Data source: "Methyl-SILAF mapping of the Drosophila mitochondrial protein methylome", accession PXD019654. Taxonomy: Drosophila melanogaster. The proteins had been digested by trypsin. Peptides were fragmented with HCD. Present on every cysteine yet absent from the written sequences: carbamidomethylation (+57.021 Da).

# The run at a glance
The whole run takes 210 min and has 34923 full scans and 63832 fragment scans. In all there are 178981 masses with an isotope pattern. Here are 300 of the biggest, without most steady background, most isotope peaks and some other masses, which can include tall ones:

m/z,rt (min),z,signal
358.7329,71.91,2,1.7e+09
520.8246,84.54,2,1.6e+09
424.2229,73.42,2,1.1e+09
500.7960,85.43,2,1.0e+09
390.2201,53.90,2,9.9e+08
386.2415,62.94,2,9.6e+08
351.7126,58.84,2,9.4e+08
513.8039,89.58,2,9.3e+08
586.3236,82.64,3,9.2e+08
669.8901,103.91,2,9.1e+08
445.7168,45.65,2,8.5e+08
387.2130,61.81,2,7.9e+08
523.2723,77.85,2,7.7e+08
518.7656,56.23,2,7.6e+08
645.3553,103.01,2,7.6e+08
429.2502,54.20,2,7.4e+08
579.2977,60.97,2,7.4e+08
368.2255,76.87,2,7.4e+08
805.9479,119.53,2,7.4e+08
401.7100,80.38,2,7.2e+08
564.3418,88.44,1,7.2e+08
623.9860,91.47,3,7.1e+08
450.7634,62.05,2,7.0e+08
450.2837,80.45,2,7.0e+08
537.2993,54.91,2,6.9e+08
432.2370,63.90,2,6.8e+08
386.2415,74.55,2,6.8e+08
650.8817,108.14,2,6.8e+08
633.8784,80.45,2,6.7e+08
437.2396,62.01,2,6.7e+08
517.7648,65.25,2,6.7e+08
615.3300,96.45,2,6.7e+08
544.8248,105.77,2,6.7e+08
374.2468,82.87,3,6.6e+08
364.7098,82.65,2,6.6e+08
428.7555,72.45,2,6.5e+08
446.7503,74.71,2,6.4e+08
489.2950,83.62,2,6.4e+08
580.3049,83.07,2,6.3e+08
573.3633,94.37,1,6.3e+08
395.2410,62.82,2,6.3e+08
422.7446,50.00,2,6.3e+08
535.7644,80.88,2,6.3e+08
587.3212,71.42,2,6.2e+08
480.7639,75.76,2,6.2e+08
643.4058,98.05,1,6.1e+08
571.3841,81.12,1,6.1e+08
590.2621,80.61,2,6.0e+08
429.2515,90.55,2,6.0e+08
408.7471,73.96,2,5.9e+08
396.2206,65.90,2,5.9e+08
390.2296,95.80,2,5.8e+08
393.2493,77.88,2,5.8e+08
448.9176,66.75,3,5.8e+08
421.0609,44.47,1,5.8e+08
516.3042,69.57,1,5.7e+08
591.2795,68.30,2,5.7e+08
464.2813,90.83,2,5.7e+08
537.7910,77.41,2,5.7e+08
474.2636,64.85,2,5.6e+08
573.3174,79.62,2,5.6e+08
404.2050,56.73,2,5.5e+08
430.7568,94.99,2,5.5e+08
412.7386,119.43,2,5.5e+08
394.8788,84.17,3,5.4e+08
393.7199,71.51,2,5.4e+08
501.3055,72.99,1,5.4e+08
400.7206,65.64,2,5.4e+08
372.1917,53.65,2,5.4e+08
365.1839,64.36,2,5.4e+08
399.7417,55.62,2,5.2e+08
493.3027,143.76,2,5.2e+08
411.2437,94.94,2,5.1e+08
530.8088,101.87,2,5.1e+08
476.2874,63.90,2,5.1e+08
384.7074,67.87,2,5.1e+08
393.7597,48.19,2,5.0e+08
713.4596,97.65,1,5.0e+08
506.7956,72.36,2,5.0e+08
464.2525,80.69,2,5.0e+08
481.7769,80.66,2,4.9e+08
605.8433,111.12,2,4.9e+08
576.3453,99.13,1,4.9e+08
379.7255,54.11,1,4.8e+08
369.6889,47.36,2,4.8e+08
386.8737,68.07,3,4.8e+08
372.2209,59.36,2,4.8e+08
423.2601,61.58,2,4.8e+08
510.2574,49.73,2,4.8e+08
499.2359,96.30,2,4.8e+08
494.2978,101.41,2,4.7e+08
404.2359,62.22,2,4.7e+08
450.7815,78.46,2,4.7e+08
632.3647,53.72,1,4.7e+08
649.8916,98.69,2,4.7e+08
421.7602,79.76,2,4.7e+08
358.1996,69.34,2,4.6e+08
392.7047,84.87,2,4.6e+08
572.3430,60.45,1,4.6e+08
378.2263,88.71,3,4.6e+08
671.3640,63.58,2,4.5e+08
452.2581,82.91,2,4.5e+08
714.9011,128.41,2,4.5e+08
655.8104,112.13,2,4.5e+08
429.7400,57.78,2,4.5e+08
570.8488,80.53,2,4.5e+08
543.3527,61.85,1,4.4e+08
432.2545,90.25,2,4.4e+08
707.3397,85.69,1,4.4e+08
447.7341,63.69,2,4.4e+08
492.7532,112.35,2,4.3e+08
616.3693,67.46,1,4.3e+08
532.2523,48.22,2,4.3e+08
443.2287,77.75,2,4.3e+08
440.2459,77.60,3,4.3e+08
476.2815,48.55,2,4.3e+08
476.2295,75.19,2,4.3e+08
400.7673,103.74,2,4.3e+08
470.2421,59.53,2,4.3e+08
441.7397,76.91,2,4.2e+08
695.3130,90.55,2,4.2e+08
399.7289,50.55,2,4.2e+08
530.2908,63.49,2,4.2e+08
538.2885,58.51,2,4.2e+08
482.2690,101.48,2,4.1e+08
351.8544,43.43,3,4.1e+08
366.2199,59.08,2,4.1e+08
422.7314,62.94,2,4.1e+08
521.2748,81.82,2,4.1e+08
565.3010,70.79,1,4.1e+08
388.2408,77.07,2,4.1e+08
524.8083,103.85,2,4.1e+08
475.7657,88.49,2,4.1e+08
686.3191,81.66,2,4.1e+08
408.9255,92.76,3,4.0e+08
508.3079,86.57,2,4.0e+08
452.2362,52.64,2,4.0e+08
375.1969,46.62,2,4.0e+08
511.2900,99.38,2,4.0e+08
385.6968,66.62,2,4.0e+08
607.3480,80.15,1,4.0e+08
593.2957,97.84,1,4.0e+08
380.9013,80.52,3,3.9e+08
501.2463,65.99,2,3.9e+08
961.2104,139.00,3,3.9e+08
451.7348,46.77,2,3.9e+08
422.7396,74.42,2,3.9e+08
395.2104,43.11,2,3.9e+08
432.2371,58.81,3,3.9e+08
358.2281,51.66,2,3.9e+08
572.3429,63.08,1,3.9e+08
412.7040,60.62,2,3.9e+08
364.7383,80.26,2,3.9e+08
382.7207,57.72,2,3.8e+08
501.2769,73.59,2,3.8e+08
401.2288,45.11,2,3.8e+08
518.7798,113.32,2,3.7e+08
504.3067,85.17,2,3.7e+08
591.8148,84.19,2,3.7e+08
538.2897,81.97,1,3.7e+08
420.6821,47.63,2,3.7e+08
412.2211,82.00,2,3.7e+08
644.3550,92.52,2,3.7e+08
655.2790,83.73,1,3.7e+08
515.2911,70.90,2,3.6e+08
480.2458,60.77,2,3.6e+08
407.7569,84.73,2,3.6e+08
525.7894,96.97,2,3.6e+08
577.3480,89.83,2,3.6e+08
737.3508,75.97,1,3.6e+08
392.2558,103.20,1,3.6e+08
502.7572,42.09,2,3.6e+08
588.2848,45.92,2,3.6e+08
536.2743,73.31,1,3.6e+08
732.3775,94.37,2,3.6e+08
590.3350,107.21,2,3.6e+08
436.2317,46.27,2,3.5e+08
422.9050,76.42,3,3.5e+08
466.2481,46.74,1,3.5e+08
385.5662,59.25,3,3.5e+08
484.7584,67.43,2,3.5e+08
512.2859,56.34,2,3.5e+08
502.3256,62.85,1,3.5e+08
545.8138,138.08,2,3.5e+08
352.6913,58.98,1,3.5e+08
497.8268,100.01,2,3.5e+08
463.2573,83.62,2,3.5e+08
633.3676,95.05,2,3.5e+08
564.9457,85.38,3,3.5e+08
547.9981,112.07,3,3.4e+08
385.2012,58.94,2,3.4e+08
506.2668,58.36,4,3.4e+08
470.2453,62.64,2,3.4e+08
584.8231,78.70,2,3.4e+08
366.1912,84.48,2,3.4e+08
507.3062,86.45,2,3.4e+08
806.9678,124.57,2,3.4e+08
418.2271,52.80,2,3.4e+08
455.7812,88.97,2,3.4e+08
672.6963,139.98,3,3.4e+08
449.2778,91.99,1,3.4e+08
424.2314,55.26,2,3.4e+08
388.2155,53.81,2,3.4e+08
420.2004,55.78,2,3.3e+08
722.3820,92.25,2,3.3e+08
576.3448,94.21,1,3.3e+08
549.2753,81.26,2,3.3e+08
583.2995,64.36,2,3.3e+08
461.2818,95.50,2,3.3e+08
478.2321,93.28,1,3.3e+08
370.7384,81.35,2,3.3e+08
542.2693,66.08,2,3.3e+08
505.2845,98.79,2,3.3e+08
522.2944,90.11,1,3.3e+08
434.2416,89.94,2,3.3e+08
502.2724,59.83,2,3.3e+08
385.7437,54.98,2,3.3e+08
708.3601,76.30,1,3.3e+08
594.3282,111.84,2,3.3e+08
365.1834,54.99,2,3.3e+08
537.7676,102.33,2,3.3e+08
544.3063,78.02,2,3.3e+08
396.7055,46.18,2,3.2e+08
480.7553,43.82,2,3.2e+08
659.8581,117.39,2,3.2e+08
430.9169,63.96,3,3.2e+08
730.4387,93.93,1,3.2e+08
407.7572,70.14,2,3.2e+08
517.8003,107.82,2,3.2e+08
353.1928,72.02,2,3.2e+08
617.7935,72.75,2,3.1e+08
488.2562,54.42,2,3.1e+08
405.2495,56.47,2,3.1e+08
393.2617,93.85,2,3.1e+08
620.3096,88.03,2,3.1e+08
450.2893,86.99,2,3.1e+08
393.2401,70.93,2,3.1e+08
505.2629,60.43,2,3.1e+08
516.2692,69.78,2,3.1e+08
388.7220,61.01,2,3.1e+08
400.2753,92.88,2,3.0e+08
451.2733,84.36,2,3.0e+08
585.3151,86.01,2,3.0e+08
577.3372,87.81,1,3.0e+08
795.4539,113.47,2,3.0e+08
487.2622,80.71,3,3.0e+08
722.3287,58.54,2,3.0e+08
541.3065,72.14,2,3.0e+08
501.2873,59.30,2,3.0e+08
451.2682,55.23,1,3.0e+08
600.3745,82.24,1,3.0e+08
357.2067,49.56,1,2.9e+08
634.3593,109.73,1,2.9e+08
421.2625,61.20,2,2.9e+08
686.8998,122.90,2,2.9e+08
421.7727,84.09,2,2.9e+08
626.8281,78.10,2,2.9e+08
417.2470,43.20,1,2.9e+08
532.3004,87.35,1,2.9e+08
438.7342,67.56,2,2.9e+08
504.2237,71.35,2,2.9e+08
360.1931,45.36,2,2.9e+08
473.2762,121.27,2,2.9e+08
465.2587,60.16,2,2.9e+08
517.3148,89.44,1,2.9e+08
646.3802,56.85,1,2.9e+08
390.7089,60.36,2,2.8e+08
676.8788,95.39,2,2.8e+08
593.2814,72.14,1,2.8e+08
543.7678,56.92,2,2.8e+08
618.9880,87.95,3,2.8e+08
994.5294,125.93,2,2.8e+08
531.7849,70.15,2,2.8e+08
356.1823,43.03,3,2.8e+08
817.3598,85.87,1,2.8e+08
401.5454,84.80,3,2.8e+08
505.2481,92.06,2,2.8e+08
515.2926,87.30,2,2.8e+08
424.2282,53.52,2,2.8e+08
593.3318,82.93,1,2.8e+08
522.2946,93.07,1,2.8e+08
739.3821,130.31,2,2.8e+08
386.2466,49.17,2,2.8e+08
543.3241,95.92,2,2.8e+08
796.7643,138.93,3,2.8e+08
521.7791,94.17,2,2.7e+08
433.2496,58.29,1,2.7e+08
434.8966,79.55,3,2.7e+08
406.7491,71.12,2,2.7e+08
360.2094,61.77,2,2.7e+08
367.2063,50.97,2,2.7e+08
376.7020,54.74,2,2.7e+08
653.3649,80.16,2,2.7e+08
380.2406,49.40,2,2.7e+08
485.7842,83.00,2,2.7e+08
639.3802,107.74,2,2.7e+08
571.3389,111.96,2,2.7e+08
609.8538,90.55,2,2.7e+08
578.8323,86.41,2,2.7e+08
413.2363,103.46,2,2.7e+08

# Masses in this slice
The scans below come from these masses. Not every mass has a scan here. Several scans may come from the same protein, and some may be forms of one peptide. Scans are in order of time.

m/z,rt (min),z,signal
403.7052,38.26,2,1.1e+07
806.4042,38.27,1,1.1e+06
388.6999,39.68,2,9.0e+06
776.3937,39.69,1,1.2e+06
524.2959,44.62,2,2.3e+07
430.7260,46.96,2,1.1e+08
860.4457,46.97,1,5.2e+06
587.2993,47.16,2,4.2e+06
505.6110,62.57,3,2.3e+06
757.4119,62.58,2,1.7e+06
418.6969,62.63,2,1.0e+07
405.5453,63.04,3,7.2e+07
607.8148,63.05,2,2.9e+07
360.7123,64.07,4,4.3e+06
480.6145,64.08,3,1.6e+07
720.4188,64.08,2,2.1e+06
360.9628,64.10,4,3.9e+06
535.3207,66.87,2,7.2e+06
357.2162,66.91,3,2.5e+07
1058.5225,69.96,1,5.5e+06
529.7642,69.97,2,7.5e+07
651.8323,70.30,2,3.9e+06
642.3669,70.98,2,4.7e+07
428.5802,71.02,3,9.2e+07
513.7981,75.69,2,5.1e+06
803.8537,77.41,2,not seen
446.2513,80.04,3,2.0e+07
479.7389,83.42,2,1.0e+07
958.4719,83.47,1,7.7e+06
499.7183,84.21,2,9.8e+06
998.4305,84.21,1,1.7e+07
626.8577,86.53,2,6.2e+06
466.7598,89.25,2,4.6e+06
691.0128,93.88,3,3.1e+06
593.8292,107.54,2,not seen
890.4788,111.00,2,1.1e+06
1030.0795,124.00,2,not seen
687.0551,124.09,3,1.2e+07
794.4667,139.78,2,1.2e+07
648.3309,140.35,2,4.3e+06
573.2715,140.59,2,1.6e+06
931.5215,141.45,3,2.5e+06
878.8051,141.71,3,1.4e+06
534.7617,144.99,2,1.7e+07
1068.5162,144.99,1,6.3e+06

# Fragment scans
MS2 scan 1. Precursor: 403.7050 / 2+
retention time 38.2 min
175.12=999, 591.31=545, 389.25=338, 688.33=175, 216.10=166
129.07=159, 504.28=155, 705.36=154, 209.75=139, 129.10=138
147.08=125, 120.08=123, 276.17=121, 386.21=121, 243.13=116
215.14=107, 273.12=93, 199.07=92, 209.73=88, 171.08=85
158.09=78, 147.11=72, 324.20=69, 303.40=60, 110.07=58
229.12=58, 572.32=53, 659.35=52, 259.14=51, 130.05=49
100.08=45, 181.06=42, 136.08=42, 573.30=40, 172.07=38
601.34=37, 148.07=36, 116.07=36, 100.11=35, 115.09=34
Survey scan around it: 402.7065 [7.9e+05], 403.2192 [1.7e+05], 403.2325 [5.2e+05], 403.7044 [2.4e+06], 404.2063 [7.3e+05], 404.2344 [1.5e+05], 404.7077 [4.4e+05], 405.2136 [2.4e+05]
Putative IDs:
- TNSDLTR, 99%
From: NADH-ubiquinone oxidoreductase 75 kDa subunit, mitochondrial (ND-75, Q94511)
Identified fragments: {"158.09": "y1-NH3", "175.12": "y1", "199.07": "b2-NH3", "215.14": "int(LT)", "216.10": "b2", "229.12": "int(DL)", "259.14": "y2-NH3", "276.17": "y2", "389.25": "y3", "504.28": "y4", "573.30": "y5-H2O", "591.31": "y5", "688.33": "y6-NH3", "705.36": "y6"}

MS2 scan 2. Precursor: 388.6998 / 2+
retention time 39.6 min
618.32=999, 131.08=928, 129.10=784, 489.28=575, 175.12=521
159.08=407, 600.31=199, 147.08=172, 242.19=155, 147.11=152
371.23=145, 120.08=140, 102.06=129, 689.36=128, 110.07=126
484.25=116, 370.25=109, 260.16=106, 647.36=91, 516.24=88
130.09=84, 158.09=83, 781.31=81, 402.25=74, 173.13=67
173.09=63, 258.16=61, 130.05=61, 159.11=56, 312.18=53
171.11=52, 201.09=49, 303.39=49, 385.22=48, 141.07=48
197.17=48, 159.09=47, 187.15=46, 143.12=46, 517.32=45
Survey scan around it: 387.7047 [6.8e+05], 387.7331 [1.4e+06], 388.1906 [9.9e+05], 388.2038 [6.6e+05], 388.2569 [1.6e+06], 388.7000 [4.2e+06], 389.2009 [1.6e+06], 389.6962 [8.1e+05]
Putative IDs:
- SAESNLR, 99%
From: Mitochondrial import inner membrane translocase subunit Tim16 (blp, Q9VF08)
Identified fragments: {"102.06": "immonium E", "131.08": "a2", "141.07": "b2-H2O", "158.09": "y1-NH3", "159.08": "b2", "173.09": "int(AE-CO)", "175.12": "y1", "201.09": "int(AE)", "385.22": "y3-NH3", "402.25": "y3", "489.28": "y4", "600.31": "y5-H2O", "618.32": "y5", "689.36": "y6"}

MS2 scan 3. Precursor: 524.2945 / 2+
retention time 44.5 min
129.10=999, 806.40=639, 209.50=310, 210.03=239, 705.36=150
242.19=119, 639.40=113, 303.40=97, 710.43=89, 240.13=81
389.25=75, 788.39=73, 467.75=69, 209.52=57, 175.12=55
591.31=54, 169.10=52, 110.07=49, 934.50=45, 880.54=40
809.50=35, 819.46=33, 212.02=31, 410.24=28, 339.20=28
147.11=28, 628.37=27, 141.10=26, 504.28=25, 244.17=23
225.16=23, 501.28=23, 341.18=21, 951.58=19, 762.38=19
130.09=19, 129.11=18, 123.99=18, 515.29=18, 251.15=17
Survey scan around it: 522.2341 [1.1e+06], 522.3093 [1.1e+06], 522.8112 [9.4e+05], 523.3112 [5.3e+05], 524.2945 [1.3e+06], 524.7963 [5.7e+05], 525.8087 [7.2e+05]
Against scan 1, the neutral mass is about 241.18 Da heavier. The peaks in common include scan 1's y1, y3, y4, y5 and y6.
Putative IDs:
- IKTNSDLTR, 99%
From: NADH-ubiquinone oxidoreductase 75 kDa subunit, mitochondrial (ND-75, Q94511)
Identified fragments: {"175.12": "y1", "225.16": "b2-NH3", "242.19": "b2", "389.25": "y3", "467.75": "y8++", "504.28": "y4", "515.29": "precursor-H2O++", "591.31": "y5", "705.36": "y6", "788.39": "y7-H2O", "806.40": "y7", "934.50": "y8"}

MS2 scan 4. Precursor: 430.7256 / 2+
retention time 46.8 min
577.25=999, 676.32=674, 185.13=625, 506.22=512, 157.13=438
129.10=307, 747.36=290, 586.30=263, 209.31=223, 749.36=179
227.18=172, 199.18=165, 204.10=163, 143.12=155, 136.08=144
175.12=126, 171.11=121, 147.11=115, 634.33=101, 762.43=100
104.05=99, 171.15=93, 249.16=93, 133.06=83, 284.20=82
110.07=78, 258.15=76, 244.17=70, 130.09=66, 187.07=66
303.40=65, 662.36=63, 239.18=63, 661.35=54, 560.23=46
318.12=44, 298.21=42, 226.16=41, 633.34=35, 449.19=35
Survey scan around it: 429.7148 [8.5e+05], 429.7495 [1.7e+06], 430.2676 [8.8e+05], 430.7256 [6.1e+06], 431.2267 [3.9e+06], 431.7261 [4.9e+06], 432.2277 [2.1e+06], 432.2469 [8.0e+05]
Putative IDs:
- LAVAGNCR, 99%
From: NADH-ubiquinone oxidoreductase 75 kDa subunit, mitochondrial (ND-75, Q94511)
Identified fragments: {"143.12": "int(AV-CO)", "157.13": "a2", "171.11": "int(AV)", "175.12": "y1", "185.13": "b2", "284.20": "b3", "318.12": "y2-NH3", "449.19": "y3", "506.22": "y4", "560.23": "y5-NH3", "577.25": "y5", "676.32": "y6", "747.36": "y7"}

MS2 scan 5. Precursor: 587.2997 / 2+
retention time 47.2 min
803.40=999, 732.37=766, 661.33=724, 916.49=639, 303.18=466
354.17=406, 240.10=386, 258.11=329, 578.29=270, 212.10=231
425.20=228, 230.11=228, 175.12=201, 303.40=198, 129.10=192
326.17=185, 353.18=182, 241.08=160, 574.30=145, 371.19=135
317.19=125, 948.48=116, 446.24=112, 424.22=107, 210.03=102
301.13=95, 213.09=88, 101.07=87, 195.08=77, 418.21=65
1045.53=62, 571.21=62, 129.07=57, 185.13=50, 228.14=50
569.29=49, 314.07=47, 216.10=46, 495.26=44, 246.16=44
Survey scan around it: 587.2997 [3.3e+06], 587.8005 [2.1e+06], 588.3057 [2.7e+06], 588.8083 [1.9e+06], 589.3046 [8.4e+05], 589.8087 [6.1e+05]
Putative IDs:
- QEIAASQEAAR, 99%
From: Mitochondrial import inner membrane translocase subunit Tim16 (blp, Q9VF08)
Identified fragments: {"101.07": "a1", "175.12": "y1", "185.13": "int(IA)", "216.10": "int(SQ)", "230.11": "a2", "240.10": "b2-H2O", "241.08": "b2-NH3", "246.16": "y2", "258.11": "b2", "317.19": "y3", "353.18": "b3-H2O", "354.17": "b3-NH3", "371.19": "b3", "424.22": "b4-H2O", "425.20": "b4-NH3", "446.24": "y4", "495.26": "b5-H2O", "574.30": "y5", "578.29": "precursor-H2O++", "661.33": "y6", "732.37": "y7", "803.40": "y8", "916.49": "y9", "1045.53": "y10"}

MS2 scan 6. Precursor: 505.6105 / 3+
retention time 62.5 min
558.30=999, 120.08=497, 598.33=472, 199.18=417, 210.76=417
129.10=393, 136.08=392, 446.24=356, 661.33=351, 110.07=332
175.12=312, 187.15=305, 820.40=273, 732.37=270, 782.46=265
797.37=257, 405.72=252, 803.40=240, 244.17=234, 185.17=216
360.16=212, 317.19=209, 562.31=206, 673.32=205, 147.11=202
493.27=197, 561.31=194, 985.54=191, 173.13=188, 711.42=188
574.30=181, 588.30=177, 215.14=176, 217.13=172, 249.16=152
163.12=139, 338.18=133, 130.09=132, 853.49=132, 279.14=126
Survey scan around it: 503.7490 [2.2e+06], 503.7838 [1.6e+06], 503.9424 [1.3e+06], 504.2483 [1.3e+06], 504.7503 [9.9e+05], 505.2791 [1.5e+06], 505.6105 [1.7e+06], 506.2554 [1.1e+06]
Putative IDs:
- ALRQEIAASQEAAR at M+1, 99%
From: Mitochondrial import inner membrane translocase subunit Tim16 (blp, Q9VF08)
Identified fragments: {"175.12": "y1", "279.14": "y5-NH3++", "317.19": "y3", "446.24": "y4", "574.30": "y5", "598.33": "b5", "661.33": "y6", "711.42": "b6", "732.37": "y7", "782.46": "b7", "803.40": "y8", "853.49": "b8"}

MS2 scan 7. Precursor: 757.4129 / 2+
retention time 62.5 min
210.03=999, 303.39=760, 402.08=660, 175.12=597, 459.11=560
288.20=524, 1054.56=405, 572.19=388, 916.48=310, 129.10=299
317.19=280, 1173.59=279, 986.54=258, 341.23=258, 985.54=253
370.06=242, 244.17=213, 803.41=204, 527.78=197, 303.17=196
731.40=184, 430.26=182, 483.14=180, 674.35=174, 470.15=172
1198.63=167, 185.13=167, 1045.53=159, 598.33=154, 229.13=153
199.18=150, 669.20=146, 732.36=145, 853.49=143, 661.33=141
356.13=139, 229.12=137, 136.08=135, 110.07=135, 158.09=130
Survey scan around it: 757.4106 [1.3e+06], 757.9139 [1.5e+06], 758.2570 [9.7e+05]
Relative to scan 5, this peptide measures about 340.23 Da heavier. Recurring here: scan 5's y1, y3, y6, y7, y8, y9 and y10. Moved by the same mass: scan 5's b2 to 598.33 (b5 here).
Putative IDs:
- ALRQEIAASQEAAR, 99%
From: Mitochondrial import inner membrane translocase subunit Tim16 (blp, Q9VF08)
Identified fragments: {"158.09": "y1-NH3", "175.12": "y1", "185.13": "b2", "229.13": "y2-NH3", "317.19": "y3", "341.23": "b3", "598.33": "b5", "661.33": "y6", "732.36": "y7", "803.41": "y8", "853.49": "b8", "916.48": "y9", "1045.53": "y10", "1173.59": "y11"}

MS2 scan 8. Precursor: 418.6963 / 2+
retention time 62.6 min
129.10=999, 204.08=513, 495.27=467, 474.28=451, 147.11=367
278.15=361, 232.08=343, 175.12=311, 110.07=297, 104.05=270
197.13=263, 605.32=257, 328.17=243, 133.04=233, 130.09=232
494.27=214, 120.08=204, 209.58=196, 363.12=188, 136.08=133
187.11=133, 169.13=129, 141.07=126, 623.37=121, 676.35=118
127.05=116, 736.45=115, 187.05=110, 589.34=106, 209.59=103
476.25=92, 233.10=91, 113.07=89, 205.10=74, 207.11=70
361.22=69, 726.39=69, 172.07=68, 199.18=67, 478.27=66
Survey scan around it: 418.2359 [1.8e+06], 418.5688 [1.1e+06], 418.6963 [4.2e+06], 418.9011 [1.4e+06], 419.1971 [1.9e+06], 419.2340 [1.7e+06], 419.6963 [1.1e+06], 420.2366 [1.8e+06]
Putative IDs:
- CAMPVMK, 99%
From: NADH-ubiquinone oxidoreductase 75 kDa subunit, mitochondrial (ND-75, Q94511)
Identified fragments: {"104.05": "immonium M", "129.10": "y1-H2O", "130.09": "y1-NH3", "133.04": "a1", "147.11": "y1", "204.08": "a2", "232.08": "b2", "278.15": "y2", "328.17": "int(MPV)", "363.12": "b3", "474.28": "y4", "605.32": "y5", "676.35": "y6"}

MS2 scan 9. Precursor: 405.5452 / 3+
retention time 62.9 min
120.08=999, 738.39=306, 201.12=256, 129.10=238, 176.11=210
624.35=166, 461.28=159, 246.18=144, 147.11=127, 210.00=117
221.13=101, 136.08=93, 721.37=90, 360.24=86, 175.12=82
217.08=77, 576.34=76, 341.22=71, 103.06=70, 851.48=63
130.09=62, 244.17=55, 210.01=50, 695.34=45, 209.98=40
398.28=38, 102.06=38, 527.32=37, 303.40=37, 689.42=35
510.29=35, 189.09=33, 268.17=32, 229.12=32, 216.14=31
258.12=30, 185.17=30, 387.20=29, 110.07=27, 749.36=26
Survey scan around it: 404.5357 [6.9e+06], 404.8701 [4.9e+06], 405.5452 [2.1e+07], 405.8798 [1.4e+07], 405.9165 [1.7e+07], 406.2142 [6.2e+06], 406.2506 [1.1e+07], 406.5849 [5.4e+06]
Putative IDs:
- FTDINYTGKR, 99%
From: NADH-ubiquinone oxidoreductase 75 kDa subunit, mitochondrial (ND-75, Q94511)
Identified fragments: {"120.08": "immonium F", "136.08": "immonium Y", "175.12": "y1", "189.09": "int(TD-CO)", "201.12": "int(DI-CO)", "217.08": "int(TD)", "221.13": "a2", "229.12": "int(DI)", "360.24": "y3", "461.28": "y4", "624.35": "y5", "721.37": "y6-NH3", "738.39": "y6", "851.48": "y7"}
Apparently also in the isolation window: KGVLEISKDVK/3 at m/z 405.92, with y1 147.11, y2 246.18, b4 398.28, b5 527.32, y5 576.34, y6 689.42

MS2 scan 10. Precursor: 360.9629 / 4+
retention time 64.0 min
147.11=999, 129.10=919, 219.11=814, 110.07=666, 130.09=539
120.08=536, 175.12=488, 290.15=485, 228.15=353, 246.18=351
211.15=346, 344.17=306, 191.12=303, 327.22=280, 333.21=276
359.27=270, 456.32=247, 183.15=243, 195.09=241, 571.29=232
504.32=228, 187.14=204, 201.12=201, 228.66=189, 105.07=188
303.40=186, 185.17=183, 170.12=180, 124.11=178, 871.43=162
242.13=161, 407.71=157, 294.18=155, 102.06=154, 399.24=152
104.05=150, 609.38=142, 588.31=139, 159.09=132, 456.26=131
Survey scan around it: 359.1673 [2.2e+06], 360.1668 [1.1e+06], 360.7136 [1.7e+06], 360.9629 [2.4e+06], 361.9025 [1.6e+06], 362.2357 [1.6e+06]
Putative IDs:
- RAVEDKDIGPLVK at M+1, 98%
From: NADH-ubiquinone oxidoreductase 75 kDa subunit, mitochondrial (ND-75, Q94511)
Identified fragments: {"102.06": "immonium E", "129.10": "y1-H2O", "130.09": "y1-NH3", "147.11": "y1", "228.15": "b2", "228.66": "y4++", "246.18": "y2", "327.22": "b3", "359.27": "y3", "407.71": "b7++", "456.26": "b4", "456.32": "y4", "571.29": "b5"}

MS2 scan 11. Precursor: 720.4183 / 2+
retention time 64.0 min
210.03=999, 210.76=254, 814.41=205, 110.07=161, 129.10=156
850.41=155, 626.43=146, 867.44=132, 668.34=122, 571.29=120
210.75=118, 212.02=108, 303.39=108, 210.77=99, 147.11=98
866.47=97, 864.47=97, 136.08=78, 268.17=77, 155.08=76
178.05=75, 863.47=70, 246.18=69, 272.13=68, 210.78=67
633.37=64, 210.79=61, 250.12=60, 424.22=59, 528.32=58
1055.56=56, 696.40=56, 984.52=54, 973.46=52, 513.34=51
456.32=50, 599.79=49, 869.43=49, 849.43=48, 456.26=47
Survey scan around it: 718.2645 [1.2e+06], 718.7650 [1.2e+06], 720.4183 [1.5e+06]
Putative IDs:
- RAVEDKDIGPLVK, 99%
From: NADH-ubiquinone oxidoreductase 75 kDa subunit, mitochondrial (ND-75, Q94511)
Identified fragments: {"129.10": "y1-H2O", "147.11": "y1", "246.18": "y2", "456.26": "b4", "456.32": "y4", "513.34": "y5", "571.29": "b5", "626.43": "y6", "814.41": "b7", "984.52": "b9"}

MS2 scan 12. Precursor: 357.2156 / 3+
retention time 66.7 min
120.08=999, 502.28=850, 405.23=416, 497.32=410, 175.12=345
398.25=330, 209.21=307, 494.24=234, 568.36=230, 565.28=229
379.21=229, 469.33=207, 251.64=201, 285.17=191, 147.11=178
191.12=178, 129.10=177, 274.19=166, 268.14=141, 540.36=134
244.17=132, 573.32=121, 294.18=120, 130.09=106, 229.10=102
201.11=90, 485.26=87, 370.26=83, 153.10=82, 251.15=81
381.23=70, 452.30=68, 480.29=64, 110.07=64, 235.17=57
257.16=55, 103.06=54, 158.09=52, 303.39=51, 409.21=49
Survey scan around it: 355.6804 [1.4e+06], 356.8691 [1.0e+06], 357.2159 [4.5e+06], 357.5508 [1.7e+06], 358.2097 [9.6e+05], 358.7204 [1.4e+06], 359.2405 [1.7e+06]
Putative IDs:
- QRLVAPMVR, 99%
From: NADH-ubiquinone oxidoreductase 75 kDa subunit, mitochondrial (ND-75, Q94511)
Identified fragments: {"158.09": "y1-NH3", "175.12": "y1", "191.12": "b3-NH3++", "201.11": "int(PM-CO)", "229.10": "int(PM)", "251.64": "y4++", "257.16": "y2-NH3", "268.14": "b2-NH3", "274.19": "y2", "285.17": "b2", "370.26": "a3", "381.23": "b3-NH3", "398.25": "b3", "405.23": "y3", "469.33": "a4", "480.29": "b4-NH3", "485.26": "y4-NH3", "497.32": "b4", "502.28": "y4", "540.36": "a5", "568.36": "b5", "573.32": "y5"}

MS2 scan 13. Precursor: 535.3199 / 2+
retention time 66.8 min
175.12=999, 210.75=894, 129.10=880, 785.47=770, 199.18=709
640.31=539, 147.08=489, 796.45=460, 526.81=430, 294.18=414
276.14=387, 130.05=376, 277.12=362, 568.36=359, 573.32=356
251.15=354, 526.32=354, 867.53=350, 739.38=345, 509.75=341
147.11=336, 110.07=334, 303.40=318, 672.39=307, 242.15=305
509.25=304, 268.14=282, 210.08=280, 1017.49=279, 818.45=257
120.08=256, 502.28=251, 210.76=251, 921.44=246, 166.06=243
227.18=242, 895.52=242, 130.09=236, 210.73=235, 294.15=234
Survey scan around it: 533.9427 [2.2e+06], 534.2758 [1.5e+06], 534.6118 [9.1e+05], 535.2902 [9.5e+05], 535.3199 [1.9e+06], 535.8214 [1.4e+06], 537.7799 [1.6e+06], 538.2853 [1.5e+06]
Same neutral mass as scan 12, at another charge and at about the same time. Shared peaks include scan 12's b5, y1, y4 and y5.
Putative IDs:
- QRLVAPMVR, 99%
From: NADH-ubiquinone oxidoreductase 75 kDa subunit, mitochondrial (ND-75, Q94511)
Identified fragments: {"175.12": "y1", "268.14": "b2-NH3", "502.28": "y4", "526.32": "precursor-H2O++", "526.81": "precursor-NH3++", "568.36": "b5", "573.32": "y5", "672.39": "y6", "785.47": "y7", "796.45": "b7", "867.53": "a8", "895.52": "b8"}

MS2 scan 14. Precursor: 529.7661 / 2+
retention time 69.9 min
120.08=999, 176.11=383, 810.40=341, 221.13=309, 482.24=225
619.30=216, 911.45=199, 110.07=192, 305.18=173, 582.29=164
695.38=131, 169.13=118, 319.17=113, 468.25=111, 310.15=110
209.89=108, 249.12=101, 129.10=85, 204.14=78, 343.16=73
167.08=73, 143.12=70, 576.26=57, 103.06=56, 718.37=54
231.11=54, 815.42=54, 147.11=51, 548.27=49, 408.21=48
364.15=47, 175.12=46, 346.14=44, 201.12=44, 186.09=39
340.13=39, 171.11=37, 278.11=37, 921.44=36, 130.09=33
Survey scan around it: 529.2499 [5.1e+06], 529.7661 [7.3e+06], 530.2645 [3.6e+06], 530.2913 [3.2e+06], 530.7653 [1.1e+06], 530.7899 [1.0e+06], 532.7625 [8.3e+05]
Relative to scan 9, the neutral mass is about 156.10 Da lighter. Moved by the same mass: scan 9's y3 to 204.14 (y2 here), y4 to 305.18 (y3 here), y5 to 468.25 (y4 here), y6 to 582.29 (y5 here), y7 to 695.38 (y6 here).
Putative IDs:
- FTDINYTGK, 99%
From: NADH-ubiquinone oxidoreductase 75 kDa subunit, mitochondrial (ND-75, Q94511)
Identified fragments: {"120.08": "immonium F", "129.10": "y1-H2O", "130.09": "y1-NH3", "147.11": "y1", "204.14": "y2", "221.13": "a2", "231.11": "b2-H2O", "249.12": "b2", "278.11": "int(NY)", "305.18": "y3", "343.16": "int(DIN)", "346.14": "b3-H2O", "364.15": "b3", "468.25": "y4", "582.29": "y5", "695.38": "y6", "810.40": "y7", "911.45": "y8"}

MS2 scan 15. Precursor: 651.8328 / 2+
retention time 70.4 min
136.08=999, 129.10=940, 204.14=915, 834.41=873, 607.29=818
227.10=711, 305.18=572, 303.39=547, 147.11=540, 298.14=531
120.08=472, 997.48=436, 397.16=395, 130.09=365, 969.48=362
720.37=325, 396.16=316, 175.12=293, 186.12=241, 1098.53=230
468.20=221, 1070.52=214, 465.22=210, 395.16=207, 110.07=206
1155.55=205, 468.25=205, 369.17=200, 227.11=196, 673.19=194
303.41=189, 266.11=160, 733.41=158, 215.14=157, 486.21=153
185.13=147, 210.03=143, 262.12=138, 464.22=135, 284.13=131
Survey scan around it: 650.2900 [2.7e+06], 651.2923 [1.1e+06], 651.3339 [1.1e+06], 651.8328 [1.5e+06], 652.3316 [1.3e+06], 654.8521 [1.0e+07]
Putative IDs:
- SRFTDINYTGK at M+1, 99%
From: NADH-ubiquinone oxidoreductase 75 kDa subunit, mitochondrial (ND-75, Q94511)
Identified fragments: {"120.08": "immonium F", "129.10": "y1-H2O", "130.09": "y1-NH3", "136.08": "immonium Y", "147.11": "y1", "186.12": "y2-H2O", "204.14": "y2", "227.11": "b2-NH3", "305.18": "y3", "468.25": "y4", "607.29": "b5", "720.37": "b6", "834.41": "b7", "969.48": "a8", "997.48": "b8", "1098.53": "b9", "1155.55": "b10"}

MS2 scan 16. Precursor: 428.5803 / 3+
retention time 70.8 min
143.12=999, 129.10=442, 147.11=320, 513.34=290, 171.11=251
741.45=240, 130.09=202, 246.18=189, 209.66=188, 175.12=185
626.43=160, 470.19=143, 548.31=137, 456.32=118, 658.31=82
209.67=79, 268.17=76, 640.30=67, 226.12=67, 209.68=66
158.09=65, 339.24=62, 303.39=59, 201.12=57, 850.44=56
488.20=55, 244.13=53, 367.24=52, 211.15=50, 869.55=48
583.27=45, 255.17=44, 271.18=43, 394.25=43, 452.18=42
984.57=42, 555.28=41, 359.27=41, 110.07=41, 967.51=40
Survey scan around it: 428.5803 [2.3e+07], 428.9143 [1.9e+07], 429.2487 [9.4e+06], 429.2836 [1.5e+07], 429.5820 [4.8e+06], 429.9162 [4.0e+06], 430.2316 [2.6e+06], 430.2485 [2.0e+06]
Against scan 11, this peptide measures about 156.10 Da lighter. Shared peaks include that scan's y1, y2, y4, y5 and y6. Moved by the same mass: scan 11's b7 to 658.31 (b6 here).
Putative IDs:
- AVEDKDIGPLVK, 99%
From: NADH-ubiquinone oxidoreductase 75 kDa subunit, mitochondrial (ND-75, Q94511)
Identified fragments: {"129.10": "y1-H2O", "130.09": "y1-NH3", "143.12": "a2", "147.11": "y1", "171.11": "b2", "211.15": "int(PL)", "244.13": "int(DK)", "246.18": "y2", "268.17": "int(IGP)", "359.27": "y3", "367.24": "int(GPLV)", "456.32": "y4", "488.20": "int(EDKD)", "513.34": "y5", "548.31": "y10-H2O++", "626.43": "y6", "640.30": "b6-H2O", "658.31": "b6", "741.45": "y7", "869.55": "y8", "984.57": "y9"}

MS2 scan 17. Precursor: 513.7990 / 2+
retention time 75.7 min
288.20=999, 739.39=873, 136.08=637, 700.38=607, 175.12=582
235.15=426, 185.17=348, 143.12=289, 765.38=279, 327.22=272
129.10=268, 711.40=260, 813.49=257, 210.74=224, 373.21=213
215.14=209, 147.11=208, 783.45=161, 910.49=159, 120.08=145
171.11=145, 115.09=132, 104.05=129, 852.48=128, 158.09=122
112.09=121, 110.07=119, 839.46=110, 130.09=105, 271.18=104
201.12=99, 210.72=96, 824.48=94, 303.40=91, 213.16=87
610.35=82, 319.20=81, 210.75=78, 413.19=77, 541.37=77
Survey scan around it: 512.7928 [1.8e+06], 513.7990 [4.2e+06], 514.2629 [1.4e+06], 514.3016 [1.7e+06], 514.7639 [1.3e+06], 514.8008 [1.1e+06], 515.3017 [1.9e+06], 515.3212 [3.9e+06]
Putative IDs:
- VARPWEIR, 99%
From: NADH-ubiquinone oxidoreductase 75 kDa subunit, mitochondrial (ND-75, Q94511)
Identified fragments: {"112.09": "immonium R-NH3", "143.12": "a2", "158.09": "y1-NH3", "171.11": "b2", "175.12": "y1", "271.18": "y2-NH3", "288.20": "y2", "327.22": "b3", "413.19": "int(PWE)", "610.35": "b5", "700.38": "y5", "711.40": "a6", "739.39": "b6", "824.48": "a7", "839.46": "y6-NH3", "852.48": "b7", "910.49": "y7-NH3"}

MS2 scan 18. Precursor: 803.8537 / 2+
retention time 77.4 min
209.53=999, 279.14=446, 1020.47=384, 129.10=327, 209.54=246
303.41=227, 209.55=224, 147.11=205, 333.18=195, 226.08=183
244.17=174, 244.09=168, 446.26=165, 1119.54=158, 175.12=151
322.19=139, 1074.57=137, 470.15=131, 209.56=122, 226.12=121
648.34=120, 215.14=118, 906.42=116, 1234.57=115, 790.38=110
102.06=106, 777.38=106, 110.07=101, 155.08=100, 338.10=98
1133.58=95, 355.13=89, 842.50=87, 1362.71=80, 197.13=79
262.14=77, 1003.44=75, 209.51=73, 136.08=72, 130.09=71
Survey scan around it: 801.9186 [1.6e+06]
Putative IDs:
- ENEDVNEEW[+15.9949]LADK, 90%
From: NADH-ubiquinone oxidoreductase 75 kDa subunit, mitochondrial (ND-75, Q94511)
Identified fragments: {"102.06": "a1", "129.10": "y1-H2O", "130.09": "y1-NH3", "147.11": "y1", "226.08": "b2-H2O", "244.09": "b2", "262.14": "y2", "333.18": "y3", "355.13": "b3-H2O", "446.26": "y4", "470.15": "b4-H2O", "648.34": "y5", "777.38": "y6", "906.42": "y7", "1003.44": "y8-NH3", "1020.47": "y8", "1119.54": "y9", "1234.57": "y10"}

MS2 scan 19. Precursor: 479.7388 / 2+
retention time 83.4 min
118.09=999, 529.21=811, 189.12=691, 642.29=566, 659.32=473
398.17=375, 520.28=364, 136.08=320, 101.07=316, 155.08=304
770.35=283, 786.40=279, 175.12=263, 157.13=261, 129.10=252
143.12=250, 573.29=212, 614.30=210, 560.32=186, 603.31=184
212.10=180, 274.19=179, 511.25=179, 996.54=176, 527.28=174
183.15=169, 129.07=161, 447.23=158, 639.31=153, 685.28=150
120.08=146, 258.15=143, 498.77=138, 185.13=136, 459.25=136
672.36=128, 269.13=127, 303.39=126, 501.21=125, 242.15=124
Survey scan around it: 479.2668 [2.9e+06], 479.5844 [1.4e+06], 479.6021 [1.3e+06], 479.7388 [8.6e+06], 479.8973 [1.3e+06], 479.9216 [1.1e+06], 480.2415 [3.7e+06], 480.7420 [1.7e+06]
Putative IDs:
- MPNGELQAV, 98%
From: NADH-ubiquinone oxidoreductase 75 kDa subunit, mitochondrial (ND-75, Q94511)
Identified fragments: {"101.07": "immonium Q", "118.09": "y1", "189.12": "y2", "269.13": "int(PNG)", "398.17": "int(PNGE)", "501.21": "a5", "511.25": "int(PNGEL)", "529.21": "b5", "614.30": "a6", "639.31": "int(PNGELQ)", "642.29": "b6", "770.35": "b7"}

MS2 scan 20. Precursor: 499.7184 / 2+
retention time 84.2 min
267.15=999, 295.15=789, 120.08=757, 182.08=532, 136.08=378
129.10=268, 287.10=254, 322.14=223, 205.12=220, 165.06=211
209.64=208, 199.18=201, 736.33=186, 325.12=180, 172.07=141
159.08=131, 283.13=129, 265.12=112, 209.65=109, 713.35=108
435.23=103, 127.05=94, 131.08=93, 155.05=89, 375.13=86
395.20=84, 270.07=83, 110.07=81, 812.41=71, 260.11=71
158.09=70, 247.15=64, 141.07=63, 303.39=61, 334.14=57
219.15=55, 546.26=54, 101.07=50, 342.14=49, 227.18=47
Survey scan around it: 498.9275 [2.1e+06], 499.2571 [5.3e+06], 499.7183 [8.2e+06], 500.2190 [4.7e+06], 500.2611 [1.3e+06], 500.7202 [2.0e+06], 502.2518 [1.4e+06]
Putative IDs:
- GNDMQIGTY, 98%
From: NADH-ubiquinone oxidoreductase 75 kDa subunit, mitochondrial (ND-75, Q94511)
Identified fragments: {"101.07": "immonium Q", "136.08": "immonium Y", "155.05": "b2-NH3", "172.07": "b2", "182.08": "y1", "265.12": "y2-H2O", "270.07": "b3-NH3", "283.13": "y2", "287.10": "b3", "322.14": "y3-H2O", "375.13": "int(DMQ)", "435.23": "y4-H2O"}

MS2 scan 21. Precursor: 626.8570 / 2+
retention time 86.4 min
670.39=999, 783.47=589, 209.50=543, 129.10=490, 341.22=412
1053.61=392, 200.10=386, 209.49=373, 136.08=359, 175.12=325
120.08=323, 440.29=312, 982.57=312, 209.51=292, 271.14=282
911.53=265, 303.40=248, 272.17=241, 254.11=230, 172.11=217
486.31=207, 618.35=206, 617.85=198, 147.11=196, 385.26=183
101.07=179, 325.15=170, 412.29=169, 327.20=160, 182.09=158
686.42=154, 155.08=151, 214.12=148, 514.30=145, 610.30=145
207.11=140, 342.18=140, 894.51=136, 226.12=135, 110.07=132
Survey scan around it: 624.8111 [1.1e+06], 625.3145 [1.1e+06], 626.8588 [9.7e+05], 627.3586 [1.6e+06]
Putative IDs:
- QAAAQIGVEIPR, 99%
From: NADH-ubiquinone oxidoreductase 75 kDa subunit, mitochondrial (ND-75, Q94511)
Identified fragments: {"101.07": "a1", "172.11": "a2", "175.12": "y1", "182.09": "b2-H2O", "200.10": "b2", "214.12": "int(AAA)", "254.11": "b3-NH3", "271.14": "b3", "272.17": "y2", "325.15": "b4-NH3", "342.18": "b4", "385.26": "y3", "514.30": "y4", "617.85": "precursor-H2O++", "618.35": "precursor-H2O++ isotope", "670.39": "y6", "783.47": "y7", "894.51": "y8-NH3", "911.53": "y8", "982.57": "y9", "1053.61": "y10"}

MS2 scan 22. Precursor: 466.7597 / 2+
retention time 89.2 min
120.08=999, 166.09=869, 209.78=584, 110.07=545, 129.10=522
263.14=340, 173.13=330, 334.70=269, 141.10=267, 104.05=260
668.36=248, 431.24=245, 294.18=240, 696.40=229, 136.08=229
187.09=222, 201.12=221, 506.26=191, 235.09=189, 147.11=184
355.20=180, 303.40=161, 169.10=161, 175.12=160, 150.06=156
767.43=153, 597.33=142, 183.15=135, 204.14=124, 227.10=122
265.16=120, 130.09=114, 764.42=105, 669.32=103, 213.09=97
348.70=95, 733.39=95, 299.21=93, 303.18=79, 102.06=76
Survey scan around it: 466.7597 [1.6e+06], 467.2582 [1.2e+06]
Putative IDs:
- APEKIEVF, 95%
From: NADH-ubiquinone oxidoreductase 75 kDa subunit, mitochondrial (ND-75, Q94511)
Identified fragments: {"102.06": "immonium E", "120.08": "immonium F", "141.10": "a2", "166.09": "y1", "169.10": "b2", "265.16": "y2", "355.20": "int(PEK)", "431.24": "y7++", "597.33": "int(PEKIE)", "668.36": "b6", "696.40": "int(PEKIEV)", "764.42": "y6", "767.43": "b7"}

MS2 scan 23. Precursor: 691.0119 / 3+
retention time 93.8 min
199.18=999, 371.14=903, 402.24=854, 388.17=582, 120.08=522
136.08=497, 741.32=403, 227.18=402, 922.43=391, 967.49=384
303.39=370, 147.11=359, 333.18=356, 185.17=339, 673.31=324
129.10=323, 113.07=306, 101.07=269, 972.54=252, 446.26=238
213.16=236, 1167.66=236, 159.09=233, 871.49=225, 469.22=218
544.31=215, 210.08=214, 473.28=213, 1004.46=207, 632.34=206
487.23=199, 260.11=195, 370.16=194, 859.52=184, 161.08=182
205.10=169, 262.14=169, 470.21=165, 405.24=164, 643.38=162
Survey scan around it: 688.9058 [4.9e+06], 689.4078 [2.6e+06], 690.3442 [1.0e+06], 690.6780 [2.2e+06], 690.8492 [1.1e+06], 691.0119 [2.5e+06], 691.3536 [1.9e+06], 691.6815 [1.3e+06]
Putative IDs:
- ILPRENEDVNEEWLADK at M+1, 99%
From: NADH-ubiquinone oxidoreductase 75 kDa subunit, mitochondrial (ND-75, Q94511)
Identified fragments: {"129.10": "y1-H2O", "147.11": "y1", "159.09": "immonium W", "199.18": "a2", "227.18": "b2", "262.14": "y2", "333.18": "y3", "446.26": "y4", "632.34": "y5", "741.32": "int(PRENED)", "922.43": "y15++", "967.49": "b8"}

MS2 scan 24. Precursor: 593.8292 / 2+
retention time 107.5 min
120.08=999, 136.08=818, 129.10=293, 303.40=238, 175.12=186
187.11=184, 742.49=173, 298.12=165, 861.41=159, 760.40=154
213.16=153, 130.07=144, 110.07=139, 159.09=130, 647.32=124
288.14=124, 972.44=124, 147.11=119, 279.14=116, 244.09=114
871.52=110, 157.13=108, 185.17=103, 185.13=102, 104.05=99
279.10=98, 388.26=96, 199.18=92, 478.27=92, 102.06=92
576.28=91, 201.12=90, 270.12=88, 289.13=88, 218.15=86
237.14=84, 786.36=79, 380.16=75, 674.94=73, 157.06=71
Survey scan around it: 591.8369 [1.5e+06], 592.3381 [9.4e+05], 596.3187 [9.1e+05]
Putative IDs:
- EWEGALIAVAK, 99%
From: NADH-ubiquinone oxidoreductase 75 kDa subunit, mitochondrial (ND-75, Q94511)
Identified fragments: {"102.06": "a1", "129.10": "y1-H2O", "147.11": "y1", "159.09": "immonium W", "201.12": "y2-NH3", "218.15": "y2", "288.14": "a2", "298.12": "b2-H2O", "388.26": "y4", "742.49": "y8", "871.52": "y9"}

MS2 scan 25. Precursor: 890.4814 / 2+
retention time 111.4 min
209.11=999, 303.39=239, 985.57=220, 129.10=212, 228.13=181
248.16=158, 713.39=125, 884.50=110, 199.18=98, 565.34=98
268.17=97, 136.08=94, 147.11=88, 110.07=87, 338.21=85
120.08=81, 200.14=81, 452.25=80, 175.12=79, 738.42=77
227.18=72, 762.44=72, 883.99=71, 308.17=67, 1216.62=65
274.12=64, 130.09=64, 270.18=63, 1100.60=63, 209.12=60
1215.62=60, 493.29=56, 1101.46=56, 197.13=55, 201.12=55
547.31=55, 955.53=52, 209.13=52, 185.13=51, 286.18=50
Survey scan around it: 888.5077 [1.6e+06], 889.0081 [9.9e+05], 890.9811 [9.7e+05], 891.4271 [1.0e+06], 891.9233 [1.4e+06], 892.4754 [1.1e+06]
Putative IDs:
- [-17.0265]-QILNIDDPKNVDAITK, 99%
From: Mitochondrial import inner membrane translocase subunit Tim16 (blp, Q9VF08)
Identified fragments: {"129.10": "y1-H2O", "130.09": "y1-NH3", "147.11": "y1", "197.13": "a2", "248.16": "y2", "268.17": "int(AIT-H2O)", "286.18": "int(AIT)", "338.21": "b3", "452.25": "b4", "493.29": "y9++", "547.31": "y5", "565.34": "b5", "985.57": "y9", "1100.60": "y10", "1215.62": "y11", "1216.62": "b11-NH3"}

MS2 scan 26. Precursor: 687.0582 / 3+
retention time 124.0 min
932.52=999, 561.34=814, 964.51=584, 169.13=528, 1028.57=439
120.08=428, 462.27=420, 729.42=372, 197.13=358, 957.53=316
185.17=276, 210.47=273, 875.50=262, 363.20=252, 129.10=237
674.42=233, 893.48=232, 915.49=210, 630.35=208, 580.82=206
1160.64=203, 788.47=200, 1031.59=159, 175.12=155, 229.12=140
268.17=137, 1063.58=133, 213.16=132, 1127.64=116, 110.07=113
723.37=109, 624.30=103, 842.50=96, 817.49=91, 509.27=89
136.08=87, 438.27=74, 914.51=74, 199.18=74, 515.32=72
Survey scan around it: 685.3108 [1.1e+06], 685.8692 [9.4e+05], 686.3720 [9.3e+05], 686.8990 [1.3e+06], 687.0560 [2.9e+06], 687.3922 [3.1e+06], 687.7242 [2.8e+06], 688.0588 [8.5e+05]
Putative IDs:
- KVSSIDVLDAVGSNIVVSTR, 90%
From: NADH-ubiquinone oxidoreductase 75 kDa subunit, mitochondrial (ND-75, Q94511)
Identified fragments: {"175.12": "y1", "229.12": "int(ID)", "363.20": "y3", "462.27": "y4", "515.32": "b5", "561.34": "y5", "630.35": "b6", "674.42": "y6", "729.42": "b7", "788.47": "y7", "842.50": "b8", "875.50": "y8", "914.51": "y9-H2O", "915.49": "y9-NH3", "932.52": "y9", "957.53": "b9", "1028.57": "b10", "1031.59": "y10", "1127.64": "b11"}
Apparently also in the isolation window: LVPVAGLVDSFQK/2 at m/z 686.90, with b2 213.16, y4 509.27, y5 624.30, y6 723.37, y8 893.48, y9 964.51, y10 1063.58, y11 1160.64

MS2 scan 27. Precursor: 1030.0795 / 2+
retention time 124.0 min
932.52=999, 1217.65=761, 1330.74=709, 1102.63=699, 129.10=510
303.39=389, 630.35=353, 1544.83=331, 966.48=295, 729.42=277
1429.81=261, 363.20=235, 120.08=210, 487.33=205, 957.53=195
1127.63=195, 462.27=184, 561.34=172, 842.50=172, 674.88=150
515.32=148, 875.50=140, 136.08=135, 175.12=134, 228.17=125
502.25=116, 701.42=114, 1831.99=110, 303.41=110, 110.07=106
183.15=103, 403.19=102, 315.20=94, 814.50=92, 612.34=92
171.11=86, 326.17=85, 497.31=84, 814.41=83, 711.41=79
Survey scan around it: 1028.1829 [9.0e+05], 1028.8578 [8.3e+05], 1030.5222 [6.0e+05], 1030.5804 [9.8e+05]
The same neutral mass as scan 26, at another charge and at about the same time. Recurring here: scan 26's b9, b11, y1, y3, y4, y5, y8 and y9.
Putative IDs:
- KVSSIDVLDAVGSNIVVSTR, 99%
From: NADH-ubiquinone oxidoreductase 75 kDa subunit, mitochondrial (ND-75, Q94511)
Identified fragments: {"171.11": "int(AV)", "175.12": "y1", "228.17": "b2", "315.20": "b3", "363.20": "y3", "403.19": "int(SSID)", "462.27": "y4", "487.33": "a5", "497.31": "b5-H2O", "515.32": "b5", "561.34": "y5", "612.34": "b6-H2O", "630.35": "b6", "701.42": "a7", "711.41": "b7-H2O", "729.42": "b7", "842.50": "b8", "875.50": "y8", "932.52": "y9", "957.53": "b9", "1102.63": "y11", "1127.63": "b11", "1217.65": "y12", "1330.74": "y13", "1429.81": "y14", "1544.83": "y15", "1831.99": "y18"}

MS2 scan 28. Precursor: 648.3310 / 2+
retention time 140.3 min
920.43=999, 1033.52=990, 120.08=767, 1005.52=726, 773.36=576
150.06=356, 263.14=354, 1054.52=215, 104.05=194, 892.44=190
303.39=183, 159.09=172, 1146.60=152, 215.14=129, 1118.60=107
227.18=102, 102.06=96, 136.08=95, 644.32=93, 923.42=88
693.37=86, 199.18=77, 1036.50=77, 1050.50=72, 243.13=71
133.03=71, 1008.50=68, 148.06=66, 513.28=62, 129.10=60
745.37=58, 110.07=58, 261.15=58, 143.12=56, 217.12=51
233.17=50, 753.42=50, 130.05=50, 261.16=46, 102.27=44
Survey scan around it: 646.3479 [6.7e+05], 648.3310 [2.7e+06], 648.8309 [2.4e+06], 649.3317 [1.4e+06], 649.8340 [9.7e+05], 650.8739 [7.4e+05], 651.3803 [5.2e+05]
Putative IDs:
- AREGVMEFLLM, 99%
From: NADH-ubiquinone oxidoreductase 75 kDa subunit, mitochondrial (ND-75, Q94511)
Identified fragments: {"102.06": "immonium E", "104.05": "immonium M", "120.08": "immonium F", "150.06": "y1", "199.18": "int(LL-CO)", "227.18": "int(LL)", "233.17": "int(FL-CO)", "261.16": "int(FL)", "263.14": "y2", "513.28": "b5", "644.32": "b6", "745.37": "a7", "773.36": "b7", "892.44": "a8", "920.43": "b8", "1005.52": "a9", "1033.52": "b9", "1050.50": "y9-H2O", "1118.60": "a10", "1146.60": "b10"}

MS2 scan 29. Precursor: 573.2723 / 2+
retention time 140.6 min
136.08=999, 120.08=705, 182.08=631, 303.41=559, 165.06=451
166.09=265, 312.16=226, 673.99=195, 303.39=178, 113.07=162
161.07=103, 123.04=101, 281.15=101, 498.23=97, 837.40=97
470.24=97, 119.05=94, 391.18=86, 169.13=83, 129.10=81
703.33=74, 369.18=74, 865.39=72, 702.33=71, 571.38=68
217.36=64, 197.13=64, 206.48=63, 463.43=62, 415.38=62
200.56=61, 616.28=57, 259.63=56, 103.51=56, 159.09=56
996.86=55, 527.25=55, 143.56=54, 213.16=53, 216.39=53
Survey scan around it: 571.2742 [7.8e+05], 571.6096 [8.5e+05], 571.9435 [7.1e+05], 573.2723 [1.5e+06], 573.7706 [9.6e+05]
Putative IDs:
- PVDWFGYVY, 99%
From: Transmembrane protein 14 homolog (CG5532, Q9W1K0)
Identified fragments: {"120.08": "immonium F", "136.08": "immonium Y", "159.09": "immonium W", "169.13": "a2", "182.08": "y1", "197.13": "b2", "281.15": "y2", "312.16": "b3", "391.18": "int(WFG)", "470.24": "a4", "498.23": "b4", "702.33": "b6", "865.39": "b7"}

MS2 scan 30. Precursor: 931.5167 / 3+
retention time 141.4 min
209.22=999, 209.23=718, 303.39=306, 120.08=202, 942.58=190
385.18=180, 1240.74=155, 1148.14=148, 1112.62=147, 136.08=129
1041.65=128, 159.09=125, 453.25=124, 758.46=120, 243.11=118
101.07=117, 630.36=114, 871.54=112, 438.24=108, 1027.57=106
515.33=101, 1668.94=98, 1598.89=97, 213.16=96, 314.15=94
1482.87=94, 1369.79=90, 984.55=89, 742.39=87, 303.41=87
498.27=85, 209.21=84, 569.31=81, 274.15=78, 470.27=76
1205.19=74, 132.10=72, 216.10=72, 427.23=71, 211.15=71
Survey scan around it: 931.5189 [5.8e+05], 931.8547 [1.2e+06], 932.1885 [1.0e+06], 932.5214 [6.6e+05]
Putative IDs:
- AAGGQIAGISGQLADLEAQVALKDLLNR, 99%
From: NADH-ubiquinone oxidoreductase 75 kDa subunit, mitochondrial (ND-75, Q94511)
Identified fragments: {"101.07": "immonium Q", "243.11": "int(GGQ)", "314.15": "int(AGGQ)", "385.18": "b5", "470.27": "a6", "498.27": "b6", "515.33": "y4", "569.31": "b7", "630.36": "y5", "758.46": "y6", "871.54": "y7", "942.58": "y8", "1027.57": "y19++", "1041.65": "y9", "1112.62": "y21++", "1148.14": "y22++", "1240.74": "y11", "1369.79": "y12", "1482.87": "y13", "1668.94": "y15"}

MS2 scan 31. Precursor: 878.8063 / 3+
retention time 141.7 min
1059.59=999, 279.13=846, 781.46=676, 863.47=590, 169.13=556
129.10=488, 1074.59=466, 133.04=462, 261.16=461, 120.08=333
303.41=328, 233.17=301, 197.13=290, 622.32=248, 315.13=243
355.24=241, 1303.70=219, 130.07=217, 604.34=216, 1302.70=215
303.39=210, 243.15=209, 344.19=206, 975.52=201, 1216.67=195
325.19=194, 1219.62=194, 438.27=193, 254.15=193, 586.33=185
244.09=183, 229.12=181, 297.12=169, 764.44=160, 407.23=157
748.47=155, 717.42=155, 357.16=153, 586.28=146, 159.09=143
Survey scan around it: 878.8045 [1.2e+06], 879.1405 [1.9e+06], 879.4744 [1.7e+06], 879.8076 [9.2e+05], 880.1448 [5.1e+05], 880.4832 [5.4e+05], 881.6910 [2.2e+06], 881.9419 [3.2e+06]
Putative IDs:
- LFLTELSGNVIDLCPVGALTNKPY, 99%
From: NADH-ubiquinone oxidoreductase 75 kDa subunit, mitochondrial (ND-75, Q94511)
Identified fragments: {"120.08": "immonium F", "133.04": "immonium C(cam)", "169.13": "int(PV-CO)", "197.13": "int(PV)", "229.12": "int(ID)", "233.17": "a2", "243.15": "int(NK)", "254.15": "int(PVG)", "261.16": "b2", "279.13": "y2", "325.19": "int(PVGA)", "344.19": "int(TNK)", "357.16": "int(CPV)", "407.23": "y3", "438.27": "int(PVGAL)", "586.33": "b5-H2O", "604.34": "b5", "622.32": "y5", "717.42": "b6", "863.47": "y8", "975.52": "b9", "1059.59": "y10", "1074.59": "b10", "1219.62": "y11", "1302.70": "b12", "1303.70": "b12 isotope"}

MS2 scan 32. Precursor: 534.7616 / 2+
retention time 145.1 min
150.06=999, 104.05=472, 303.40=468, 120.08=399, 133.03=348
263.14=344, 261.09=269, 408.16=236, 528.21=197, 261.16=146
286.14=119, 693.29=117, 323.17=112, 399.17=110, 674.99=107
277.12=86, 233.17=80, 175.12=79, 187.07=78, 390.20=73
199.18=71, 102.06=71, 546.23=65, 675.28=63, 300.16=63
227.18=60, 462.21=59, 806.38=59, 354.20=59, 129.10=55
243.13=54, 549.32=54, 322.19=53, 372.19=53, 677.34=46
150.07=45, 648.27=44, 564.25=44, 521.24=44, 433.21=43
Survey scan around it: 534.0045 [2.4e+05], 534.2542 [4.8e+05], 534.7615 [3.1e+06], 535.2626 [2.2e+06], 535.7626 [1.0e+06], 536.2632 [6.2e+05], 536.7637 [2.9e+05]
Against scan 28, this peptide measures about 227.14 Da lighter. Recurring here: scan 28's y1 and y2. Shifted by that mass: that scan's b5 to 286.14 (b3 here), b7 to 546.23 (b5 here), b8 to 693.29 (b6 here), b9 to 806.38 (b7 here).
Putative IDs:
- EGVMEFLLM, 99%
From: NADH-ubiquinone oxidoreductase 75 kDa subunit, mitochondrial (ND-75, Q94511)
Identified fragments: {"102.06": "a1", "104.05": "immonium M", "120.08": "immonium F", "150.06": "y1", "187.07": "b2", "199.18": "int(LL-CO)", "227.18": "int(LL)", "233.17": "int(FL-CO)", "261.09": "int(ME)", "261.16": "int(FL)", "263.14": "y2", "277.12": "int(EF)", "286.14": "b3", "372.19": "int(EFL-H2O)", "390.20": "int(EFL)", "399.17": "b4-H2O", "408.16": "int(MEF)", "521.24": "int(MEFL)", "528.21": "b5-H2O", "546.23": "b5", "675.28": "b6-H2O", "693.29": "b6", "806.38": "b7"}

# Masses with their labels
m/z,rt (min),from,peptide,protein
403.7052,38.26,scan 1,TNSDLTR,ND-75
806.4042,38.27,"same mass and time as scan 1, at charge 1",TNSDLTR,ND-75
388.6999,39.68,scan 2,SAESNLR,blp
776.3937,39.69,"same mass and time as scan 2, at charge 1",SAESNLR,blp
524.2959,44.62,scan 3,IKTNSDLTR,ND-75
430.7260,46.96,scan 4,LAVAGNCR,ND-75
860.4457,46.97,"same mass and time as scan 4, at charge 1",LAVAGNCR,ND-75
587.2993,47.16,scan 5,QEIAASQEAAR,blp
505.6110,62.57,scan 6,ALRQEIAASQEAAR at M+1,blp
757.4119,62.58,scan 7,ALRQEIAASQEAAR,blp
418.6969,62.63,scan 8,CAMPVMK,ND-75
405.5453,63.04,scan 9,FTDINYTGKR,ND-75
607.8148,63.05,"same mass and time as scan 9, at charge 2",FTDINYTGKR,ND-75
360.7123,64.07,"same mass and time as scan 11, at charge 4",RAVEDKDIGPLVK,ND-75
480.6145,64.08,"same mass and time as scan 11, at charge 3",RAVEDKDIGPLVK,ND-75
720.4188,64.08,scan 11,RAVEDKDIGPLVK,ND-75
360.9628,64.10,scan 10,RAVEDKDIGPLVK at M+1,ND-75
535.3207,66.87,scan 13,QRLVAPMVR,ND-75
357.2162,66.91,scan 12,QRLVAPMVR,ND-75
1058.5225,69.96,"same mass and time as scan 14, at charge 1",FTDINYTGK,ND-75
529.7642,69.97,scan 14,FTDINYTGK,ND-75
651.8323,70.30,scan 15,SRFTDINYTGK at M+1,ND-75
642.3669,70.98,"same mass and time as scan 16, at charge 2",AVEDKDIGPLVK,ND-75
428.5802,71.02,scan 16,AVEDKDIGPLVK,ND-75
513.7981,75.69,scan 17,VARPWEIR,ND-75
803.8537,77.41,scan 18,ENEDVNEEW[+15.9949]LADK,ND-75
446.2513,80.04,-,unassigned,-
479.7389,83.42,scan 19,MPNGELQAV,ND-75
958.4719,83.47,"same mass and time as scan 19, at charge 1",MPNGELQAV,ND-75
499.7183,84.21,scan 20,GNDMQIGTY,ND-75
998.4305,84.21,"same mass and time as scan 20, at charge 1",GNDMQIGTY,ND-75
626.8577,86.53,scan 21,QAAAQIGVEIPR,ND-75
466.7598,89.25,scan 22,APEKIEVF,ND-75
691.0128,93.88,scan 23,ILPRENEDVNEEWLADK at M+1,ND-75
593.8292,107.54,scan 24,EWEGALIAVAK,ND-75
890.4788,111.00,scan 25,[-17.0265]-QILNIDDPKNVDAITK,blp
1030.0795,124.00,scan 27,KVSSIDVLDAVGSNIVVSTR,ND-75
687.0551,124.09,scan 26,KVSSIDVLDAVGSNIVVSTR,ND-75
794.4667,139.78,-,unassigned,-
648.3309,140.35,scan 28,AREGVMEFLLM,ND-75
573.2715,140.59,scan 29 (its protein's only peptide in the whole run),PVDWFGYVY,CG5532 (rests on one peptide)
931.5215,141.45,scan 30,AAGGQIAGISGQLADLEAQVALKDLLNR,ND-75
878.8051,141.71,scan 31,LFLTELSGNVIDLCPVGALTNKPY,ND-75
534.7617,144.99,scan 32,EGVMEFLLM,ND-75
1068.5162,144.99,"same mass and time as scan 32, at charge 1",EGVMEFLLM,ND-75

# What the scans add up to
- Scans 1, 3, 4, 8, 9, 10, 11, 12, 13, 14, 15, 16, 17, 18, 19, 20, 21, 22, 23, 24, 26, 27, 28, 30, 31 and 32: 23 peptides of NADH-ubiquinone oxidoreductase 75 kDa subunit, mitochondrial (ND-75, Q94511). These scans cover residues 38-45, 61-72, 79-86, 102-108, 112-120, 122-132, 161-184, 215-223, 227-250, 253-280, 287-303, 314-342 and 346-373 of its 731 residues.
- Scans 2, 5, 6, 7 and 25: 4 peptides of Mitochondrial import inner membrane translocase subunit Tim16 (blp, Q9VF08). These scans cover residues 23-36, 47-53 and 63-78 of its 141 residues.